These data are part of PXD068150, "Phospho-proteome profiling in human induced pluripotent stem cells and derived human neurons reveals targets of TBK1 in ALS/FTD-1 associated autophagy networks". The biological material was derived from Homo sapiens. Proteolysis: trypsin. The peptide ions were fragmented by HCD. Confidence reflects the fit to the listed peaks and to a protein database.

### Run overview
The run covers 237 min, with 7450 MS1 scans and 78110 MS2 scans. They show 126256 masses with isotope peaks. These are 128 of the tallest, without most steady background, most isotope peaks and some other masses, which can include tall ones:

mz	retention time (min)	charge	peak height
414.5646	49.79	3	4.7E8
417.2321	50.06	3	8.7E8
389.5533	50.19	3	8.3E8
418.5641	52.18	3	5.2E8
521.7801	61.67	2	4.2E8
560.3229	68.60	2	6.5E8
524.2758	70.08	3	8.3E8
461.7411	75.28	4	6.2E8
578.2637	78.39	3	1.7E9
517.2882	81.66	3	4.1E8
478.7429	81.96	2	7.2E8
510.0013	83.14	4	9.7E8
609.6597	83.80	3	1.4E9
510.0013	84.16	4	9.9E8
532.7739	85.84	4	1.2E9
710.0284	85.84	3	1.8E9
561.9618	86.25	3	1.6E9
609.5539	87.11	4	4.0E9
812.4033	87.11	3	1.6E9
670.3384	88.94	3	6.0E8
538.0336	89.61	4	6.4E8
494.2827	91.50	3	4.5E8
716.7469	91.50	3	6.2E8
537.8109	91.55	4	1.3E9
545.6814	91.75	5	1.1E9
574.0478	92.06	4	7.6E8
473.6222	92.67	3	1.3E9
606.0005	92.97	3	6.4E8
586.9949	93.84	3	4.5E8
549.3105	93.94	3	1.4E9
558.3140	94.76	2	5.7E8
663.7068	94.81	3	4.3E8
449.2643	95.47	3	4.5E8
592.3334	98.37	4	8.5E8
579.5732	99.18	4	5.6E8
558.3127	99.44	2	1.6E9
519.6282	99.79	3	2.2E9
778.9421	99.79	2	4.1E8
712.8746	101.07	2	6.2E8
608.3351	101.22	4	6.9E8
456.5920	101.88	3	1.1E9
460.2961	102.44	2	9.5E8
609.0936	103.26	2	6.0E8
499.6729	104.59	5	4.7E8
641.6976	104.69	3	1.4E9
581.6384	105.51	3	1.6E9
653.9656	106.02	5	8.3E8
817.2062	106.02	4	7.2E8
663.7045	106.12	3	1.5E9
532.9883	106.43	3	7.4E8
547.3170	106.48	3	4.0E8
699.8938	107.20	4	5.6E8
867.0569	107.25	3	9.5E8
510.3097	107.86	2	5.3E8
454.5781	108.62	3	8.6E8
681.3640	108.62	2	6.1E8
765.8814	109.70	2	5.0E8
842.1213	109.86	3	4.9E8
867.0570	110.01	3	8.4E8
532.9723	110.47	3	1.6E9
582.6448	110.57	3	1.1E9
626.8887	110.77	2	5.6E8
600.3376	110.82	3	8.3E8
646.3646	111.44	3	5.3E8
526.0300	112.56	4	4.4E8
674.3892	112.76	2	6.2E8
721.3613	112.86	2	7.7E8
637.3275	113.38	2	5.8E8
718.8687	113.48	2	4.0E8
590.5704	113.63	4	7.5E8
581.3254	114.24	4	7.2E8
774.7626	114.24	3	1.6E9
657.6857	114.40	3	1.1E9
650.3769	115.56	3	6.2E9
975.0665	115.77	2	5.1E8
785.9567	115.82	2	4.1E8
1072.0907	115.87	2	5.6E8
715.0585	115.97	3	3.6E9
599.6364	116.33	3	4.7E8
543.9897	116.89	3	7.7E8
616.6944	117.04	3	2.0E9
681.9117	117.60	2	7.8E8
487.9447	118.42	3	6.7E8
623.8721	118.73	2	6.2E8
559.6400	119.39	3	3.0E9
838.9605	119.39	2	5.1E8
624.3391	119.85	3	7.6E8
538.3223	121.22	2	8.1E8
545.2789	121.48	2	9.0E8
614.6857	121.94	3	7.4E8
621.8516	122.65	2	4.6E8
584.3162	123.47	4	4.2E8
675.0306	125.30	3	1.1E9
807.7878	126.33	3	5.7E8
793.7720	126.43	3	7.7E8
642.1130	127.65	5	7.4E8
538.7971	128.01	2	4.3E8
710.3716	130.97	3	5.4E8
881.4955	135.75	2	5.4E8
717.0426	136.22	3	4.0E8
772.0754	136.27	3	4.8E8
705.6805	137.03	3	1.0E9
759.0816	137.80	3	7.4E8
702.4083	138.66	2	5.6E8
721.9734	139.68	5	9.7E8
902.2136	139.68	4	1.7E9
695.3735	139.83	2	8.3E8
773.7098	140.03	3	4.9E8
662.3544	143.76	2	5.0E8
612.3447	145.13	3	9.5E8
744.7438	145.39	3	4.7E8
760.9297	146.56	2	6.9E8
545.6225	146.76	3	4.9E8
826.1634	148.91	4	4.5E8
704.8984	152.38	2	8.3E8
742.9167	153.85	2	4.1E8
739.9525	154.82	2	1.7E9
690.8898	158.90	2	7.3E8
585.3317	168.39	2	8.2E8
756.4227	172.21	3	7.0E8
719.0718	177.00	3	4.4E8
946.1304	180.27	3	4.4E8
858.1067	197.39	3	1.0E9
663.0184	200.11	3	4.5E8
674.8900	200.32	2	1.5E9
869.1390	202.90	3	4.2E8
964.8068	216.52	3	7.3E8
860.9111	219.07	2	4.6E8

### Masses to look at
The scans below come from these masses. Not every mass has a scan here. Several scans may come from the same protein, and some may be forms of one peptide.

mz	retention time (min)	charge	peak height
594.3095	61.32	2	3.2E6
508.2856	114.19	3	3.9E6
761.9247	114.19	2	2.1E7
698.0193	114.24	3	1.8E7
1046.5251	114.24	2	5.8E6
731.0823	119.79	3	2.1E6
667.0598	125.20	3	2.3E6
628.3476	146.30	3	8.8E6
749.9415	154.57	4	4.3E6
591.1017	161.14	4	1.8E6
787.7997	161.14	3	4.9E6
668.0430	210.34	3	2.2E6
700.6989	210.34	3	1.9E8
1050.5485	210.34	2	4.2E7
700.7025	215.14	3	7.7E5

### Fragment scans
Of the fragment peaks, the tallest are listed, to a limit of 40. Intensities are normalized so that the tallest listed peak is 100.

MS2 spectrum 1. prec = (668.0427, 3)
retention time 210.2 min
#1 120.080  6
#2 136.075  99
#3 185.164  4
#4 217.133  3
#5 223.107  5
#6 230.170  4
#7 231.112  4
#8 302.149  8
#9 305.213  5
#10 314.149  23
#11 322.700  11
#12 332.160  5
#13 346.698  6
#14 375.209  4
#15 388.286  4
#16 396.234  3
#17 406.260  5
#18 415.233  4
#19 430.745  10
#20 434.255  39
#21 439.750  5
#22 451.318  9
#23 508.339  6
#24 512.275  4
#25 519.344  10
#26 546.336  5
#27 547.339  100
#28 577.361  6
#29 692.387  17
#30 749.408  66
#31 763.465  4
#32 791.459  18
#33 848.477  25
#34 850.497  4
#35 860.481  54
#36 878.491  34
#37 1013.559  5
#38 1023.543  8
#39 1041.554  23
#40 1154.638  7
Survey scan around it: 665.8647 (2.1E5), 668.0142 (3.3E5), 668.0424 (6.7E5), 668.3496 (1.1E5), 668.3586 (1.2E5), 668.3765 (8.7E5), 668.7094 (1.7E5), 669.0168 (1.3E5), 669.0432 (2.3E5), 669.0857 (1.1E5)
Identified fragments: F immonium 120.080, Y immonium 136.075, cleaved tag 305.213, int(PFS-18) 314.149, int(PFS) 332.160, y4^2 346.698, y5^2 375.209, a1 406.260, b1 434.255, y1 451.318, y2 508.339, a2 519.344, b2 547.339, y3 577.361, y4 692.387, y5 749.408, a4 763.465, b4 791.459, y6 848.477, a5 850.497, b5-18 860.481, b5 878.491, a6 1013.559, b6-18 1023.543, b6 1041.554, b7 1154.638
Ranking:
1. (tmtpro)-EIPFSYLVGDS(-h2o)GK(tmtpro) (0.85)
Protein: LINE-1 type transposase domain-containing protein 1 (L1TD1, Q5T7N2)

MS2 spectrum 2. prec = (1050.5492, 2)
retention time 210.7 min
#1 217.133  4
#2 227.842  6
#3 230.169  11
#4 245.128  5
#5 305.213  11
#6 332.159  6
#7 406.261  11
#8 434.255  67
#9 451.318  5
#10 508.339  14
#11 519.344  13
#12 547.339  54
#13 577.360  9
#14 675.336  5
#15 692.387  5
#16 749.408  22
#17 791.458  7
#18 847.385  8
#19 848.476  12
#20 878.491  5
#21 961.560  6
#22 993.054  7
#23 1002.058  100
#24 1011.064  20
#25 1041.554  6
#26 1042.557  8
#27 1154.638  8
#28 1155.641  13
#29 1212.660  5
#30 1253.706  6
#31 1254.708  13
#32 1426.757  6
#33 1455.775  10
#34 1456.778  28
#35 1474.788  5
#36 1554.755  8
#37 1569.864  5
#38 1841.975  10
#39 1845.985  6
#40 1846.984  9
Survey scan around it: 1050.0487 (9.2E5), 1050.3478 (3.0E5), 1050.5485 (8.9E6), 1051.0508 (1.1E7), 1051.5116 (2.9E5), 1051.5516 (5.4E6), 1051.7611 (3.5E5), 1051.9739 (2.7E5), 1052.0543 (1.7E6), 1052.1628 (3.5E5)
Against scan 1, the neutral mass is about 97.98 Da heavier. Shared peaks include that scan's b1, b2, b4, b5, b6, b7, y1 and y2. Shifted by that mass: that scan's y3 to 675.336, y5 to 847.385.
Identified fragments: int(PF-28) 217.133, int(PF) 245.128, cleaved tag 305.213, int(PFS) 332.159, a1 406.261, b1 434.255, y1 451.318, y2 508.339, a2 519.344, b2 547.339, y3-98 577.360, y3 675.336, y4-98 692.387, y5-98 749.408, b4 791.458, y5 847.385, y6-98 848.476, b5 878.491, y7-98 961.560, b6 1041.554, b7 1154.638, b8 1253.706, y11-98 1455.775
Ranking:
1. (tmtpro)-EIPFSYLVGDS(ph)GK(tmtpro) (0.99)
Protein: LINE-1 type transposase domain-containing protein 1 (L1TD1, Q5T7N2)

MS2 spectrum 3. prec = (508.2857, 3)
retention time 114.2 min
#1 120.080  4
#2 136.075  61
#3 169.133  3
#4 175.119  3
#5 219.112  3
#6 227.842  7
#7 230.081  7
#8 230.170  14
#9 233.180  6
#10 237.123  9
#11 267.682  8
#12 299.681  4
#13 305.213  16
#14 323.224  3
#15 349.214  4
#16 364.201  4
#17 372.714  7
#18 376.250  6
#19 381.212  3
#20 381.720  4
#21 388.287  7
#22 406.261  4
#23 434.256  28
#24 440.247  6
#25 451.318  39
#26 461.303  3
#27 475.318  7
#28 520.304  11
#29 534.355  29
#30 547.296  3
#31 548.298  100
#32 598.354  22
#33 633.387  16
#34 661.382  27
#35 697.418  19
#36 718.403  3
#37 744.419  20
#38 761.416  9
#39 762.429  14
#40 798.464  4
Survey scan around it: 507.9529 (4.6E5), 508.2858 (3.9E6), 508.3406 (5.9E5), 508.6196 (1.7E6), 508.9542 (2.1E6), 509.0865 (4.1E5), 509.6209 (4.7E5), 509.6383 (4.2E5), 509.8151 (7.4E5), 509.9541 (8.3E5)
Identified fragments: Y immonium 136.075, y2-64^2 267.682, y2^2 299.681, cleaved tag 305.213, y3-64^2 349.214, y3^2 381.212, a1 406.261, b1 434.256, y1 451.318, a2 520.304, y2-64 534.355, b2 548.298, y2 598.354, a3 633.387, b3 661.382, y3-64 697.418, b4-18 744.419, y3 761.416, b4 762.429, y4-64 798.464
Ranking:
1. (tmtpro)-ENITYM(ox)K(tmtpro) (0.99)
Protein: LINE-1 type transposase domain-containing protein 1 (L1TD1, Q5T7N2)

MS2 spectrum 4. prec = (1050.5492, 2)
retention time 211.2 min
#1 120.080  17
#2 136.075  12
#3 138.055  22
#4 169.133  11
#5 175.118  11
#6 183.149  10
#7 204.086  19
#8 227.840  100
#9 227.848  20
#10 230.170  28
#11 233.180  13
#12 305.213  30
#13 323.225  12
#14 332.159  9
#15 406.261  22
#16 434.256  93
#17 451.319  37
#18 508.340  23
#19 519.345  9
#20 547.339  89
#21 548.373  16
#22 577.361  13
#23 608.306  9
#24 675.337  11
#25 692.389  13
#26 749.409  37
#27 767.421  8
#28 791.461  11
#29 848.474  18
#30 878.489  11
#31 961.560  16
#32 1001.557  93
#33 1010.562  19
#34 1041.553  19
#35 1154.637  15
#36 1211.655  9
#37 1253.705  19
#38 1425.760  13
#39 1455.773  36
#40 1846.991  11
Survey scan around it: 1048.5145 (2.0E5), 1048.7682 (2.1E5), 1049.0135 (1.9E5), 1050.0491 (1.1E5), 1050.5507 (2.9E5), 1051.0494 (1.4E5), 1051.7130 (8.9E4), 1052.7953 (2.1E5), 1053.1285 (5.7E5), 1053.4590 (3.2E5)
Same precursor as scan 2. The peaks in common include that scan's b4, b5, b6, b7, b8, y1, y2 and y3.
Identified fragments: F immonium 120.080, Y immonium 136.075, cleaved tag 305.213, int(PFS) 332.159, a1 406.261, b1 434.256, y1 451.319, y2 508.340, a2 519.345, b2 547.339, y3-98 577.361, int(PFSYL) 608.306, y3 675.337, y4-98 692.389, y5-98 749.409, b4 791.461, y6-98 848.474, b5 878.489, y7-98 961.560, parent-98^2 1001.557, b6 1041.553, b7 1154.637, y9-98 1211.655, b8 1253.705, b10 1425.760, y11-98 1455.773
Ranking:
1. (tmtpro)-EIPFSYLVGDS(ph)GK(tmtpro) (0.99)
Protein: LINE-1 type transposase domain-containing protein 1 (L1TD1, Q5T7N2)

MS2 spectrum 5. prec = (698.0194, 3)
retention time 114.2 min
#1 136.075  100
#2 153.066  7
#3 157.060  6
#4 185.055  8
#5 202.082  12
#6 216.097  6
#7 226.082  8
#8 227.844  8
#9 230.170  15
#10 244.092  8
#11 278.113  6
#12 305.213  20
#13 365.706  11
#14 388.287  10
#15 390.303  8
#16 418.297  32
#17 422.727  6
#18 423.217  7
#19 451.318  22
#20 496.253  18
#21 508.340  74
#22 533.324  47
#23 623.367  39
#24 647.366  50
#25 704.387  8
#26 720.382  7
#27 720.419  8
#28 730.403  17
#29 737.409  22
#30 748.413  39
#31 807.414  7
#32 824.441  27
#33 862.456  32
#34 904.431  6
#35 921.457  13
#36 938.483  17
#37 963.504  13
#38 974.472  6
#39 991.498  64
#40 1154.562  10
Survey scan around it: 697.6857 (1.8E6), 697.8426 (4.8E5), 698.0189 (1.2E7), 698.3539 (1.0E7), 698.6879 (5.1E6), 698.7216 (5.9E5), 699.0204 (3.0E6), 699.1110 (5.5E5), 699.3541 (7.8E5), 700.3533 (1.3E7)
Identified fragments: Y immonium 136.075, int(NS) 202.082, int(NT) 216.097, int(NE-18) 226.082, int(NE) 244.092, int(YN) 278.113, cleaved tag 305.213, a1 390.303, b1 418.297, y1 451.318, y2 508.340, b2 533.324, y3 623.367, b3 647.366, y4-17 720.382, a4 720.419, b4-18 730.403, y4 737.409, b4 748.413, y5-17 807.414, y5 824.441, b5 862.456, y6-17 921.457, y6 938.483, a6 963.504, b6-17 974.472, b6 991.498, b7 1154.562
Ranking:
1. (tmtpro)-LDNTNEYNSNDGK(tmtpro) (0.99)
Protein: LINE-1 type transposase domain-containing protein 1 (L1TD1, Q5T7N2)

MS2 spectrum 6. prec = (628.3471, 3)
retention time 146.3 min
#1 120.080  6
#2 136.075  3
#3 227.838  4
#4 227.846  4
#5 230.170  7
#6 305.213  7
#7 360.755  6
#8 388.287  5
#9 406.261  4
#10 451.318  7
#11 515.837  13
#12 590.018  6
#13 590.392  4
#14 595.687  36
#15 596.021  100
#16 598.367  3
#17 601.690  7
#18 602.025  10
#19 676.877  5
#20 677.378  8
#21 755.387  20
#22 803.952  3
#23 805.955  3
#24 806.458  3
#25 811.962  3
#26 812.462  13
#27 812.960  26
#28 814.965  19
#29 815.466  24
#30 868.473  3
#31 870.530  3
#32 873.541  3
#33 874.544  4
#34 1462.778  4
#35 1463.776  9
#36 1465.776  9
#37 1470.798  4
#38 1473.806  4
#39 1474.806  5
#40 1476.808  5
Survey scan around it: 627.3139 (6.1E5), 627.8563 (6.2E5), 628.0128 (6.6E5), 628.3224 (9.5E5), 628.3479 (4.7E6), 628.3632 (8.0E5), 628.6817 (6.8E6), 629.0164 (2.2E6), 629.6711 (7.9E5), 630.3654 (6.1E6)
Identified fragments: F immonium 120.080, cleaved tag 305.213, y3^2 360.755, b1 406.261, y1 451.318, y6-98^2 515.837, y2-17 590.392, parent-98^3 595.687, b4 755.387, b5 868.473
Ranking:
1. (tmtpro)-TFSDLQS(ph)LRK(tmtpro) (0.80)
Protein: LINE-1 type transposase domain-containing protein 1 (L1TD1, Q5T7N2), if the peptide is right

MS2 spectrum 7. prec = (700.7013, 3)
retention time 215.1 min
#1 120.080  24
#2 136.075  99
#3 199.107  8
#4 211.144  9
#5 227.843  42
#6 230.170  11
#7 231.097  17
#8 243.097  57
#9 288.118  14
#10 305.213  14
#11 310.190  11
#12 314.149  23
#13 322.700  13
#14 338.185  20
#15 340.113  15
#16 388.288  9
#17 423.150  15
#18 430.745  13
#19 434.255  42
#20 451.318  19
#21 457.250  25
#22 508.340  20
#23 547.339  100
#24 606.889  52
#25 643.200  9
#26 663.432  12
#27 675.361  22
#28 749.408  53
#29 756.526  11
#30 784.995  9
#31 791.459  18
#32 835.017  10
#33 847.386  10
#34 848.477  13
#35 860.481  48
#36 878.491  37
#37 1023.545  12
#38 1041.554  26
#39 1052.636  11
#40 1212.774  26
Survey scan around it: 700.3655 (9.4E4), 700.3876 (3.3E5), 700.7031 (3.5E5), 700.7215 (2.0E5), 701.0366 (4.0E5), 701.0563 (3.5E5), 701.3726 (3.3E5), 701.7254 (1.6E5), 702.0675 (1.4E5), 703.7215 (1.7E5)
The same neutral mass as scan 2, at another charge, but 4 min later. Recurring here: scan 2's b1, b2, b4, b5, b6, y1, y2 and y5.
Identified fragments: F immonium 120.080, Y immonium 136.075, int(IP) 211.144, cleaved tag 305.213, b1 434.255, y1 451.318, y2 508.340, b2 547.339, y5-98 749.408, b4 791.459, y5 847.386, y6-98 848.477, b5-18 860.481, b5 878.491, b6-18 1023.545, b6 1041.554
Ranking:
1. (tmtpro)-EIPFSYLVGDS(ph)GK(tmtpro) (0.99)
Protein: LINE-1 type transposase domain-containing protein 1 (L1TD1, Q5T7N2)

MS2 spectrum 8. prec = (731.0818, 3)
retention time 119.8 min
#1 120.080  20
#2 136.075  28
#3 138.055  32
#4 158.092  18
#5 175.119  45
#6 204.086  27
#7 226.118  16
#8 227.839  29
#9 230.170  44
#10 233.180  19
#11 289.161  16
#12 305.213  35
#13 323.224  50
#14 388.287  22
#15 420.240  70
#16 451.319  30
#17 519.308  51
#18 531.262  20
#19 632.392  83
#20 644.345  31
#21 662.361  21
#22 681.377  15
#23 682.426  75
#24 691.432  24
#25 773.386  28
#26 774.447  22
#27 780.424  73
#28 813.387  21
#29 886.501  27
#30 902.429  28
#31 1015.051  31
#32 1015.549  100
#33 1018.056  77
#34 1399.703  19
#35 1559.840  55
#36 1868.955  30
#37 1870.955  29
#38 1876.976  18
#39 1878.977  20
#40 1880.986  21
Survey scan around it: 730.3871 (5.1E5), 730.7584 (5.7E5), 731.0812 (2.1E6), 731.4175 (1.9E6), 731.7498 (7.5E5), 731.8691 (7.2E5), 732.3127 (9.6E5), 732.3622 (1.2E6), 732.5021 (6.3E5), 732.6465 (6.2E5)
Identified fragments: y1-17 158.092, y1 175.119, y3 289.161, cleaved tag 305.213, b1 420.240, b2 519.308, y5 531.262, b3 632.392, y6 644.345, y7 773.386, b8^2 774.447, y11^2 780.424, y13^2 886.501, y8 902.429, y11 1559.840
Ranking:
1. (tmtpro)-DVLPQK(tmtpro)EEINQGGR (0.99)
Protein: LINE-1 type transposase domain-containing protein 1 (L1TD1, Q5T7N2)

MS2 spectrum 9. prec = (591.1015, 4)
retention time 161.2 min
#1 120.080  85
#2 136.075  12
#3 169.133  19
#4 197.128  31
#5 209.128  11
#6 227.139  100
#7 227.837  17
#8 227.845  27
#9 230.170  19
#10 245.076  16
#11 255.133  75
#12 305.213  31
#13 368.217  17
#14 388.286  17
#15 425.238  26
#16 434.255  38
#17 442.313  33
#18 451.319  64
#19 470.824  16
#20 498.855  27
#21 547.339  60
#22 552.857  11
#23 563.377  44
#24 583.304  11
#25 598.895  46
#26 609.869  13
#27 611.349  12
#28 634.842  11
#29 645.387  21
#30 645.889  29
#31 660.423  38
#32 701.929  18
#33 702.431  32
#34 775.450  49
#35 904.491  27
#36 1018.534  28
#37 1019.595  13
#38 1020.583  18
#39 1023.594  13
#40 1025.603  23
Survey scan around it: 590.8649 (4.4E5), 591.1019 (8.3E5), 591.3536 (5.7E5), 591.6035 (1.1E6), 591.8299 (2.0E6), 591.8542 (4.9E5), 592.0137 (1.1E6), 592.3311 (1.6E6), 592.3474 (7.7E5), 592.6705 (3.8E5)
Identified fragments: F immonium 120.080, int(DE) 245.076, cleaved tag 305.213, b1 434.255, y2^2 442.313, y1 451.319, y3^2 498.855, b2 547.339, y4^2 563.377, y5^2 598.895, b3 660.423, b4 775.450, b5 904.491, b6 1018.534
Ranking:
1. (tmtpro)-EIIDENFAELK(tmtpro)K(tmtpro) (0.99)
Protein: LINE-1 type transposase domain-containing protein 1 (L1TD1, Q5T7N2)

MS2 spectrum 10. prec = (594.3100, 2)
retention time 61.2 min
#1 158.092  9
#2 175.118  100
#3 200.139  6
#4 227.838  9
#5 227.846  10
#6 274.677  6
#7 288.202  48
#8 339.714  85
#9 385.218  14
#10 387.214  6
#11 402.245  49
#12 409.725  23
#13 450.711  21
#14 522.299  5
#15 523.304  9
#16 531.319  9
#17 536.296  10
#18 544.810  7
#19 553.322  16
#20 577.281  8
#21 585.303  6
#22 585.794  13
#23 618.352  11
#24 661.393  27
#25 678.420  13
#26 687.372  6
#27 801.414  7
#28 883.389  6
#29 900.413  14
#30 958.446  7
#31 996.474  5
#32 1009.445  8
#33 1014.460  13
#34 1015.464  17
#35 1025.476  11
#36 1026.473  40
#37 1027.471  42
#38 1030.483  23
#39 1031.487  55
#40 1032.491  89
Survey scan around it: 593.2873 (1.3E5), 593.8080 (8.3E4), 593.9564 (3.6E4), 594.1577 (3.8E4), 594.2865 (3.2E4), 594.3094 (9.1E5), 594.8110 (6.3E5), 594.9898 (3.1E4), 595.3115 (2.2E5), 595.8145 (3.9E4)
Identified fragments: y1-17 158.092, y1 175.118, y2 288.202, y3-17 385.218, y3 402.245, b5^2 450.711, b2-17 531.319, parent-18^2 585.303, parent-17^2 585.794, b3-17 618.352, b5-17 883.389, b5 900.413, b6-17 996.474
Ranking:
1. (tmtpro)-SRSC(triox)NIR (0.90)
Protein: LINE-1 type transposase domain-containing protein 1 (L1TD1, Q5T7N2)

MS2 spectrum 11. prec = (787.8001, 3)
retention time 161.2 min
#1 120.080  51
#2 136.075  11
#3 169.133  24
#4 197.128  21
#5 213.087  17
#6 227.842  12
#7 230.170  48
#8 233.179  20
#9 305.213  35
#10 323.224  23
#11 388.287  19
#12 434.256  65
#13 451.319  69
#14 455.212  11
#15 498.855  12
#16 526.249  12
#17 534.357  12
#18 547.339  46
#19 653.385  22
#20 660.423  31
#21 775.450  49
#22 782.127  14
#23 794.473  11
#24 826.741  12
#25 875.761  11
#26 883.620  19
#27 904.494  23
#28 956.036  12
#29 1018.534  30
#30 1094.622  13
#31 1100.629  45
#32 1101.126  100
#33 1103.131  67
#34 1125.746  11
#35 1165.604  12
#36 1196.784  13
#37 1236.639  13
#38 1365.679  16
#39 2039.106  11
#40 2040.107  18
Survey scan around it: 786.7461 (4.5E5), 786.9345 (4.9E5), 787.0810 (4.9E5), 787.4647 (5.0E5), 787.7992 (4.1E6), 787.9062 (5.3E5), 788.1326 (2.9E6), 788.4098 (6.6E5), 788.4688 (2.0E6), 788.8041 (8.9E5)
The same neutral mass as scan 9, at another charge and at about the same time. Shared peaks include that scan's b1, b2, b3, b4, b5, b6, y1 and y3^2.
Identified fragments: F immonium 120.080, cleaved tag 305.213, b1 434.256, y1 451.319, y3^2 498.855, b2 547.339, b3 660.423, b4 775.450, parent-17^3 782.127, y2 883.620, b5 904.494, b11^2 956.036, b6 1018.534, y4 1125.746, b7 1165.604, y5 1196.784, b8 1236.639, b9 1365.679
Ranking:
1. (tmtpro)-EIIDENFAELK(tmtpro)K(tmtpro) (0.99)
Protein: LINE-1 type transposase domain-containing protein 1 (L1TD1, Q5T7N2)

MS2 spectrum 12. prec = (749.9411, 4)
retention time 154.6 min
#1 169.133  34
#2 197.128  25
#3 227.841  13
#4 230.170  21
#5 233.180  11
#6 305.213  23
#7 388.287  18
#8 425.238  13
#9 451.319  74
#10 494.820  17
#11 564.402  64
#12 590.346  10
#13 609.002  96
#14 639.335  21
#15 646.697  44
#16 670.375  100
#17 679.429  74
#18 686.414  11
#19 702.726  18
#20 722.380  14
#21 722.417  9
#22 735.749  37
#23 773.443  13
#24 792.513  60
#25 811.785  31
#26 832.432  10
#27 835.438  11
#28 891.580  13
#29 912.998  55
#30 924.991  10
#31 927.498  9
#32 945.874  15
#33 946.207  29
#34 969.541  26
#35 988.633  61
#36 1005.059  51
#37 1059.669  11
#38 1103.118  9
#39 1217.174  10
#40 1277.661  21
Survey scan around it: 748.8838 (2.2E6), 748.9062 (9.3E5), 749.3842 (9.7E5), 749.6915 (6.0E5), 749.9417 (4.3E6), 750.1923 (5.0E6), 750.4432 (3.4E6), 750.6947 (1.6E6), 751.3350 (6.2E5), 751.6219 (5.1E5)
Identified fragments: int(PV-28) 169.133, int(PV) 197.128, cleaved tag 305.213, int(PVLD) 425.238, y1 451.319, y6^2 494.820, y2 564.402, b10^3 609.002, b8^2 639.335, b11^3 646.697, b12^3 670.375, y3 679.429, b13^3 702.726, b14^3 735.749, b15^3 773.443, y4 792.513, b16^3 811.785, y5 891.580, b10^2 912.998, b11^2 969.541, y6 988.633, b12^2 1005.059, y7 1059.669, b14^2 1103.118, b16^2 1217.174, b8 1277.661
Ranking:
1. (tmtpro)-REQLTETDK(tmtpro)DIAPVLDLK(tmtpro) (0.99)
Protein: LINE-1 type transposase domain-containing protein 1 (L1TD1, Q5T7N2)

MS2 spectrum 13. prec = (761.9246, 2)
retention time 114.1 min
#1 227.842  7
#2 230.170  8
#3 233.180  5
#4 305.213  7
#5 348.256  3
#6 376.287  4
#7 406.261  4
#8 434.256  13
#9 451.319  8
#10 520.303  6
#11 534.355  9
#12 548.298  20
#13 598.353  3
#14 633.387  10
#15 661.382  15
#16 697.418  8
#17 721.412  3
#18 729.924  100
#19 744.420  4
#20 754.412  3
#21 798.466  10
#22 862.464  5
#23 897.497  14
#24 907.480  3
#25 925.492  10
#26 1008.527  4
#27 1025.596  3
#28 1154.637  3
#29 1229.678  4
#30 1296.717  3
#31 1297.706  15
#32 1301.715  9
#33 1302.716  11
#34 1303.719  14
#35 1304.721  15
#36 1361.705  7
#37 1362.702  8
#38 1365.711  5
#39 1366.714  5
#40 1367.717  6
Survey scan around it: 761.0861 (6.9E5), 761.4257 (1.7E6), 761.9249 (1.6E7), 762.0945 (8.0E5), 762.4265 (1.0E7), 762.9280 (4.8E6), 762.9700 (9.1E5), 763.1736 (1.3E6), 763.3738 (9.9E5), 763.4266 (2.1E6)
The same neutral mass as scan 3, at another charge and at about the same time. Recurring here: scan 3's b1, b2, b3, y1 and y2.
Identified fragments: cleaved tag 305.213, a1 406.261, b1 434.256, y1 451.319, a2 520.303, y2-64 534.355, b2 548.298, y2 598.353, a3 633.387, b3 661.382, y3-64 697.418, parent-64^2 729.924, b4-18 744.420, y4-64 798.466, y4 862.464, a5 897.497, b5-18 907.480, b5 925.492, b6-64 1008.527, y6-64 1025.596
Ranking:
1. (tmtpro)-ENITYM(ox)K(tmtpro) (0.99)
Protein: LINE-1 type transposase domain-containing protein 1 (L1TD1, Q5T7N2)

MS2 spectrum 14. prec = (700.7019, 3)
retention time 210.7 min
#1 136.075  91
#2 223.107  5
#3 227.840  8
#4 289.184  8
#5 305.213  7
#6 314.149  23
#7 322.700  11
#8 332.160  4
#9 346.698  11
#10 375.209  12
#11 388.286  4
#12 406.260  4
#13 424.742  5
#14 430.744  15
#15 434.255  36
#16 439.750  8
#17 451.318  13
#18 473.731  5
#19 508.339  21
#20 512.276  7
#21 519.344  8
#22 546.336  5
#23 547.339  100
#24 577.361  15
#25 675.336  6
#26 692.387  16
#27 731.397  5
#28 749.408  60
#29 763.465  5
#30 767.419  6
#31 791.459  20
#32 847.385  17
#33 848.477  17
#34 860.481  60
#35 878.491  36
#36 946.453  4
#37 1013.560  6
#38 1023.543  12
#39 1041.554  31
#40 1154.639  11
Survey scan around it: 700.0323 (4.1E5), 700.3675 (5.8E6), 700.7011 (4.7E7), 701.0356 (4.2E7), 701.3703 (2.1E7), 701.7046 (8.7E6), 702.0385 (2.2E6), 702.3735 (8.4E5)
The same neutral mass as scan 2, in a different charge state and at about the same time. Shared peaks include scan 2's b4, b5, b6, b7, y1, y2, y3 and y5.
Identified fragments: Y immonium 136.075, y3-98^2 289.184, cleaved tag 305.213, int(PFS-18) 314.149, int(PFS) 332.160, y4-98^2 346.698, y5-98^2 375.209, a1 406.260, y6-98^2 424.742, b1 434.255, y1 451.318, y6^2 473.731, y2 508.339, a2 519.344, b2 547.339, y3-98 577.361, y3 675.336, y4-98 692.387, y5-98 749.408, a4 763.465, b4 791.459, y5 847.385, y6-98 848.477, b5-18 860.481, b5 878.491, y6 946.453, a6 1013.560, b6-18 1023.543, b6 1041.554, b7 1154.639
Ranking:
1. (tmtpro)-EIPFSYLVGDS(ph)GK(tmtpro) (0.99)
Protein: LINE-1 type transposase domain-containing protein 1 (L1TD1, Q5T7N2)

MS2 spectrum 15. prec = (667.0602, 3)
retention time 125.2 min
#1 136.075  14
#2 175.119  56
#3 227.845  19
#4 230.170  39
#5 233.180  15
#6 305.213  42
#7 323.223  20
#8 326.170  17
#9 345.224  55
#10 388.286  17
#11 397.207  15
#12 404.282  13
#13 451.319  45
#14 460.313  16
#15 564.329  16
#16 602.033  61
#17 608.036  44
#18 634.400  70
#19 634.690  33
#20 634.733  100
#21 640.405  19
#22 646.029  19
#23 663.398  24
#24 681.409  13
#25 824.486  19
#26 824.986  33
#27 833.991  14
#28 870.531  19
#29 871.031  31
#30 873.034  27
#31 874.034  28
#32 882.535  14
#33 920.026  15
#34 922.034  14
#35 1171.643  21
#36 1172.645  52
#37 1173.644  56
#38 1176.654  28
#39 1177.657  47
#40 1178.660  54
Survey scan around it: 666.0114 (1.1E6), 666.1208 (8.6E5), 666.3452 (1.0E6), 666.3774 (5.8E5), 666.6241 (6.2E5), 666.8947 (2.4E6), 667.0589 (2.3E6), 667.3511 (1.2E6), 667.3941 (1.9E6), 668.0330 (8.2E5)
Identified fragments: cleaved tag 305.213, b1 404.282, y1 451.319, b3-98^2 460.313, parent-98^3 634.400, parent-98^3+i 634.733, y3-18 663.398, y3 681.409
Ranking:
1. (tmtpro)-VK(tmtpro)T(ph)TSLTEK(tmtpro) (0.50)
2. (tmtpro)-VK(tmtpro)TTS(ph)LTEK(tmtpro) (0.10)
3. (tmtpro)-VK(tmtpro)TT(ph)SLTEK(tmtpro) (0.05)
Protein: LINE-1 type transposase domain-containing protein 1 (L1TD1, Q5T7N2), if the peptide is right

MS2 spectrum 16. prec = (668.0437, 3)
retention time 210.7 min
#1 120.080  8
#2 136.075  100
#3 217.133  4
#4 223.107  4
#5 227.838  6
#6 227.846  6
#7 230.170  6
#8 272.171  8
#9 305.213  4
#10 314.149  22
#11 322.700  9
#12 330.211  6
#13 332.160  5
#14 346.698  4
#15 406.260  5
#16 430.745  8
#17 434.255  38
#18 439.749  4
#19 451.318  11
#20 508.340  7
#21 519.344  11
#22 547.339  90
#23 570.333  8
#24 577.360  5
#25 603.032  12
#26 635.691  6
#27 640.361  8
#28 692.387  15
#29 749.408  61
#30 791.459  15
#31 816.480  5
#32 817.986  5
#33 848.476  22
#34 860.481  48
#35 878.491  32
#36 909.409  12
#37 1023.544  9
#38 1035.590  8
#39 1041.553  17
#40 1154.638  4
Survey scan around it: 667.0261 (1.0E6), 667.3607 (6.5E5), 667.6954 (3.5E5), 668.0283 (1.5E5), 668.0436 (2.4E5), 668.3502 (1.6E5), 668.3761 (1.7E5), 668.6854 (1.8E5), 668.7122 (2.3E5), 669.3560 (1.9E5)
Same precursor as scan 1. The peaks in common include that scan's b7, y1, y2, y3, y4, y4^2, y5 and y6.
Identified fragments: F immonium 120.080, Y immonium 136.075, cleaved tag 305.213, int(PFS-18) 314.149, int(PFS) 332.160, y4^2 346.698, a1 406.260, b1 434.255, y1 451.318, y2 508.340, a2 519.344, b2 547.339, y3 577.360, y4 692.387, y5 749.408, b4 791.459, y6 848.476, b5-18 860.481, b5 878.491, b6-18 1023.544, b6 1041.553, b7 1154.638
Ranking:
1. (tmtpro)-EIPFSYLVGDS(-h2o)GK(tmtpro) (0.85)
Protein: LINE-1 type transposase domain-containing protein 1 (L1TD1, Q5T7N2)

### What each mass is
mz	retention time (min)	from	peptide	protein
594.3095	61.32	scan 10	(tmtpro)-SRSC(triox)NIR	L1TD1
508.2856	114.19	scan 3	(tmtpro)-ENITYM(ox)K(tmtpro)	L1TD1
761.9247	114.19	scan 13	(tmtpro)-ENITYM(ox)K(tmtpro)	L1TD1
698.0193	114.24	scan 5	(tmtpro)-LDNTNEYNSNDGK(tmtpro)	L1TD1
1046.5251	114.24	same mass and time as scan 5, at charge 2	(tmtpro)-LDNTNEYNSNDGK(tmtpro)	L1TD1
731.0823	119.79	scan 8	(tmtpro)-DVLPQK(tmtpro)EEINQGGR	L1TD1
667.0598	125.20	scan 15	(tmtpro)-VK(tmtpro)T(ph)TSLTEK(tmtpro) (only a guess)	L1TD1, if the peptide is right
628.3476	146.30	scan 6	(tmtpro)-TFSDLQS(ph)LRK(tmtpro) (uncertain)	L1TD1, if the peptide is right
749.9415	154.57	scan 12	(tmtpro)-REQLTETDK(tmtpro)DIAPVLDLK(tmtpro)	L1TD1
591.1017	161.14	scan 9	(tmtpro)-EIIDENFAELK(tmtpro)K(tmtpro)	L1TD1
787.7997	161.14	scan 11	(tmtpro)-EIIDENFAELK(tmtpro)K(tmtpro)	L1TD1
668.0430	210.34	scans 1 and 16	(tmtpro)-EIPFSYLVGDS(-h2o)GK(tmtpro)	L1TD1
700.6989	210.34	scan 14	(tmtpro)-EIPFSYLVGDS(ph)GK(tmtpro)	L1TD1
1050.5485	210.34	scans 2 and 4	(tmtpro)-EIPFSYLVGDS(ph)GK(tmtpro)	L1TD1
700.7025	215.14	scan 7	(tmtpro)-EIPFSYLVGDS(ph)GK(tmtpro)	L1TD1

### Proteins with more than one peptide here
- Scans 1, 2, 3, 4, 5, 7, 8, 9, 10, 11, 12, 13, 14 and 16: 7 peptides of LINE-1 type transposase domain-containing protein 1 (L1TD1, Q5T7N2). These scans cover residues 20-44, 146-158, 315-328, 508-520, 697-703 and 723-734 of its 865 residues. Scans 6 and 15 may belong here too.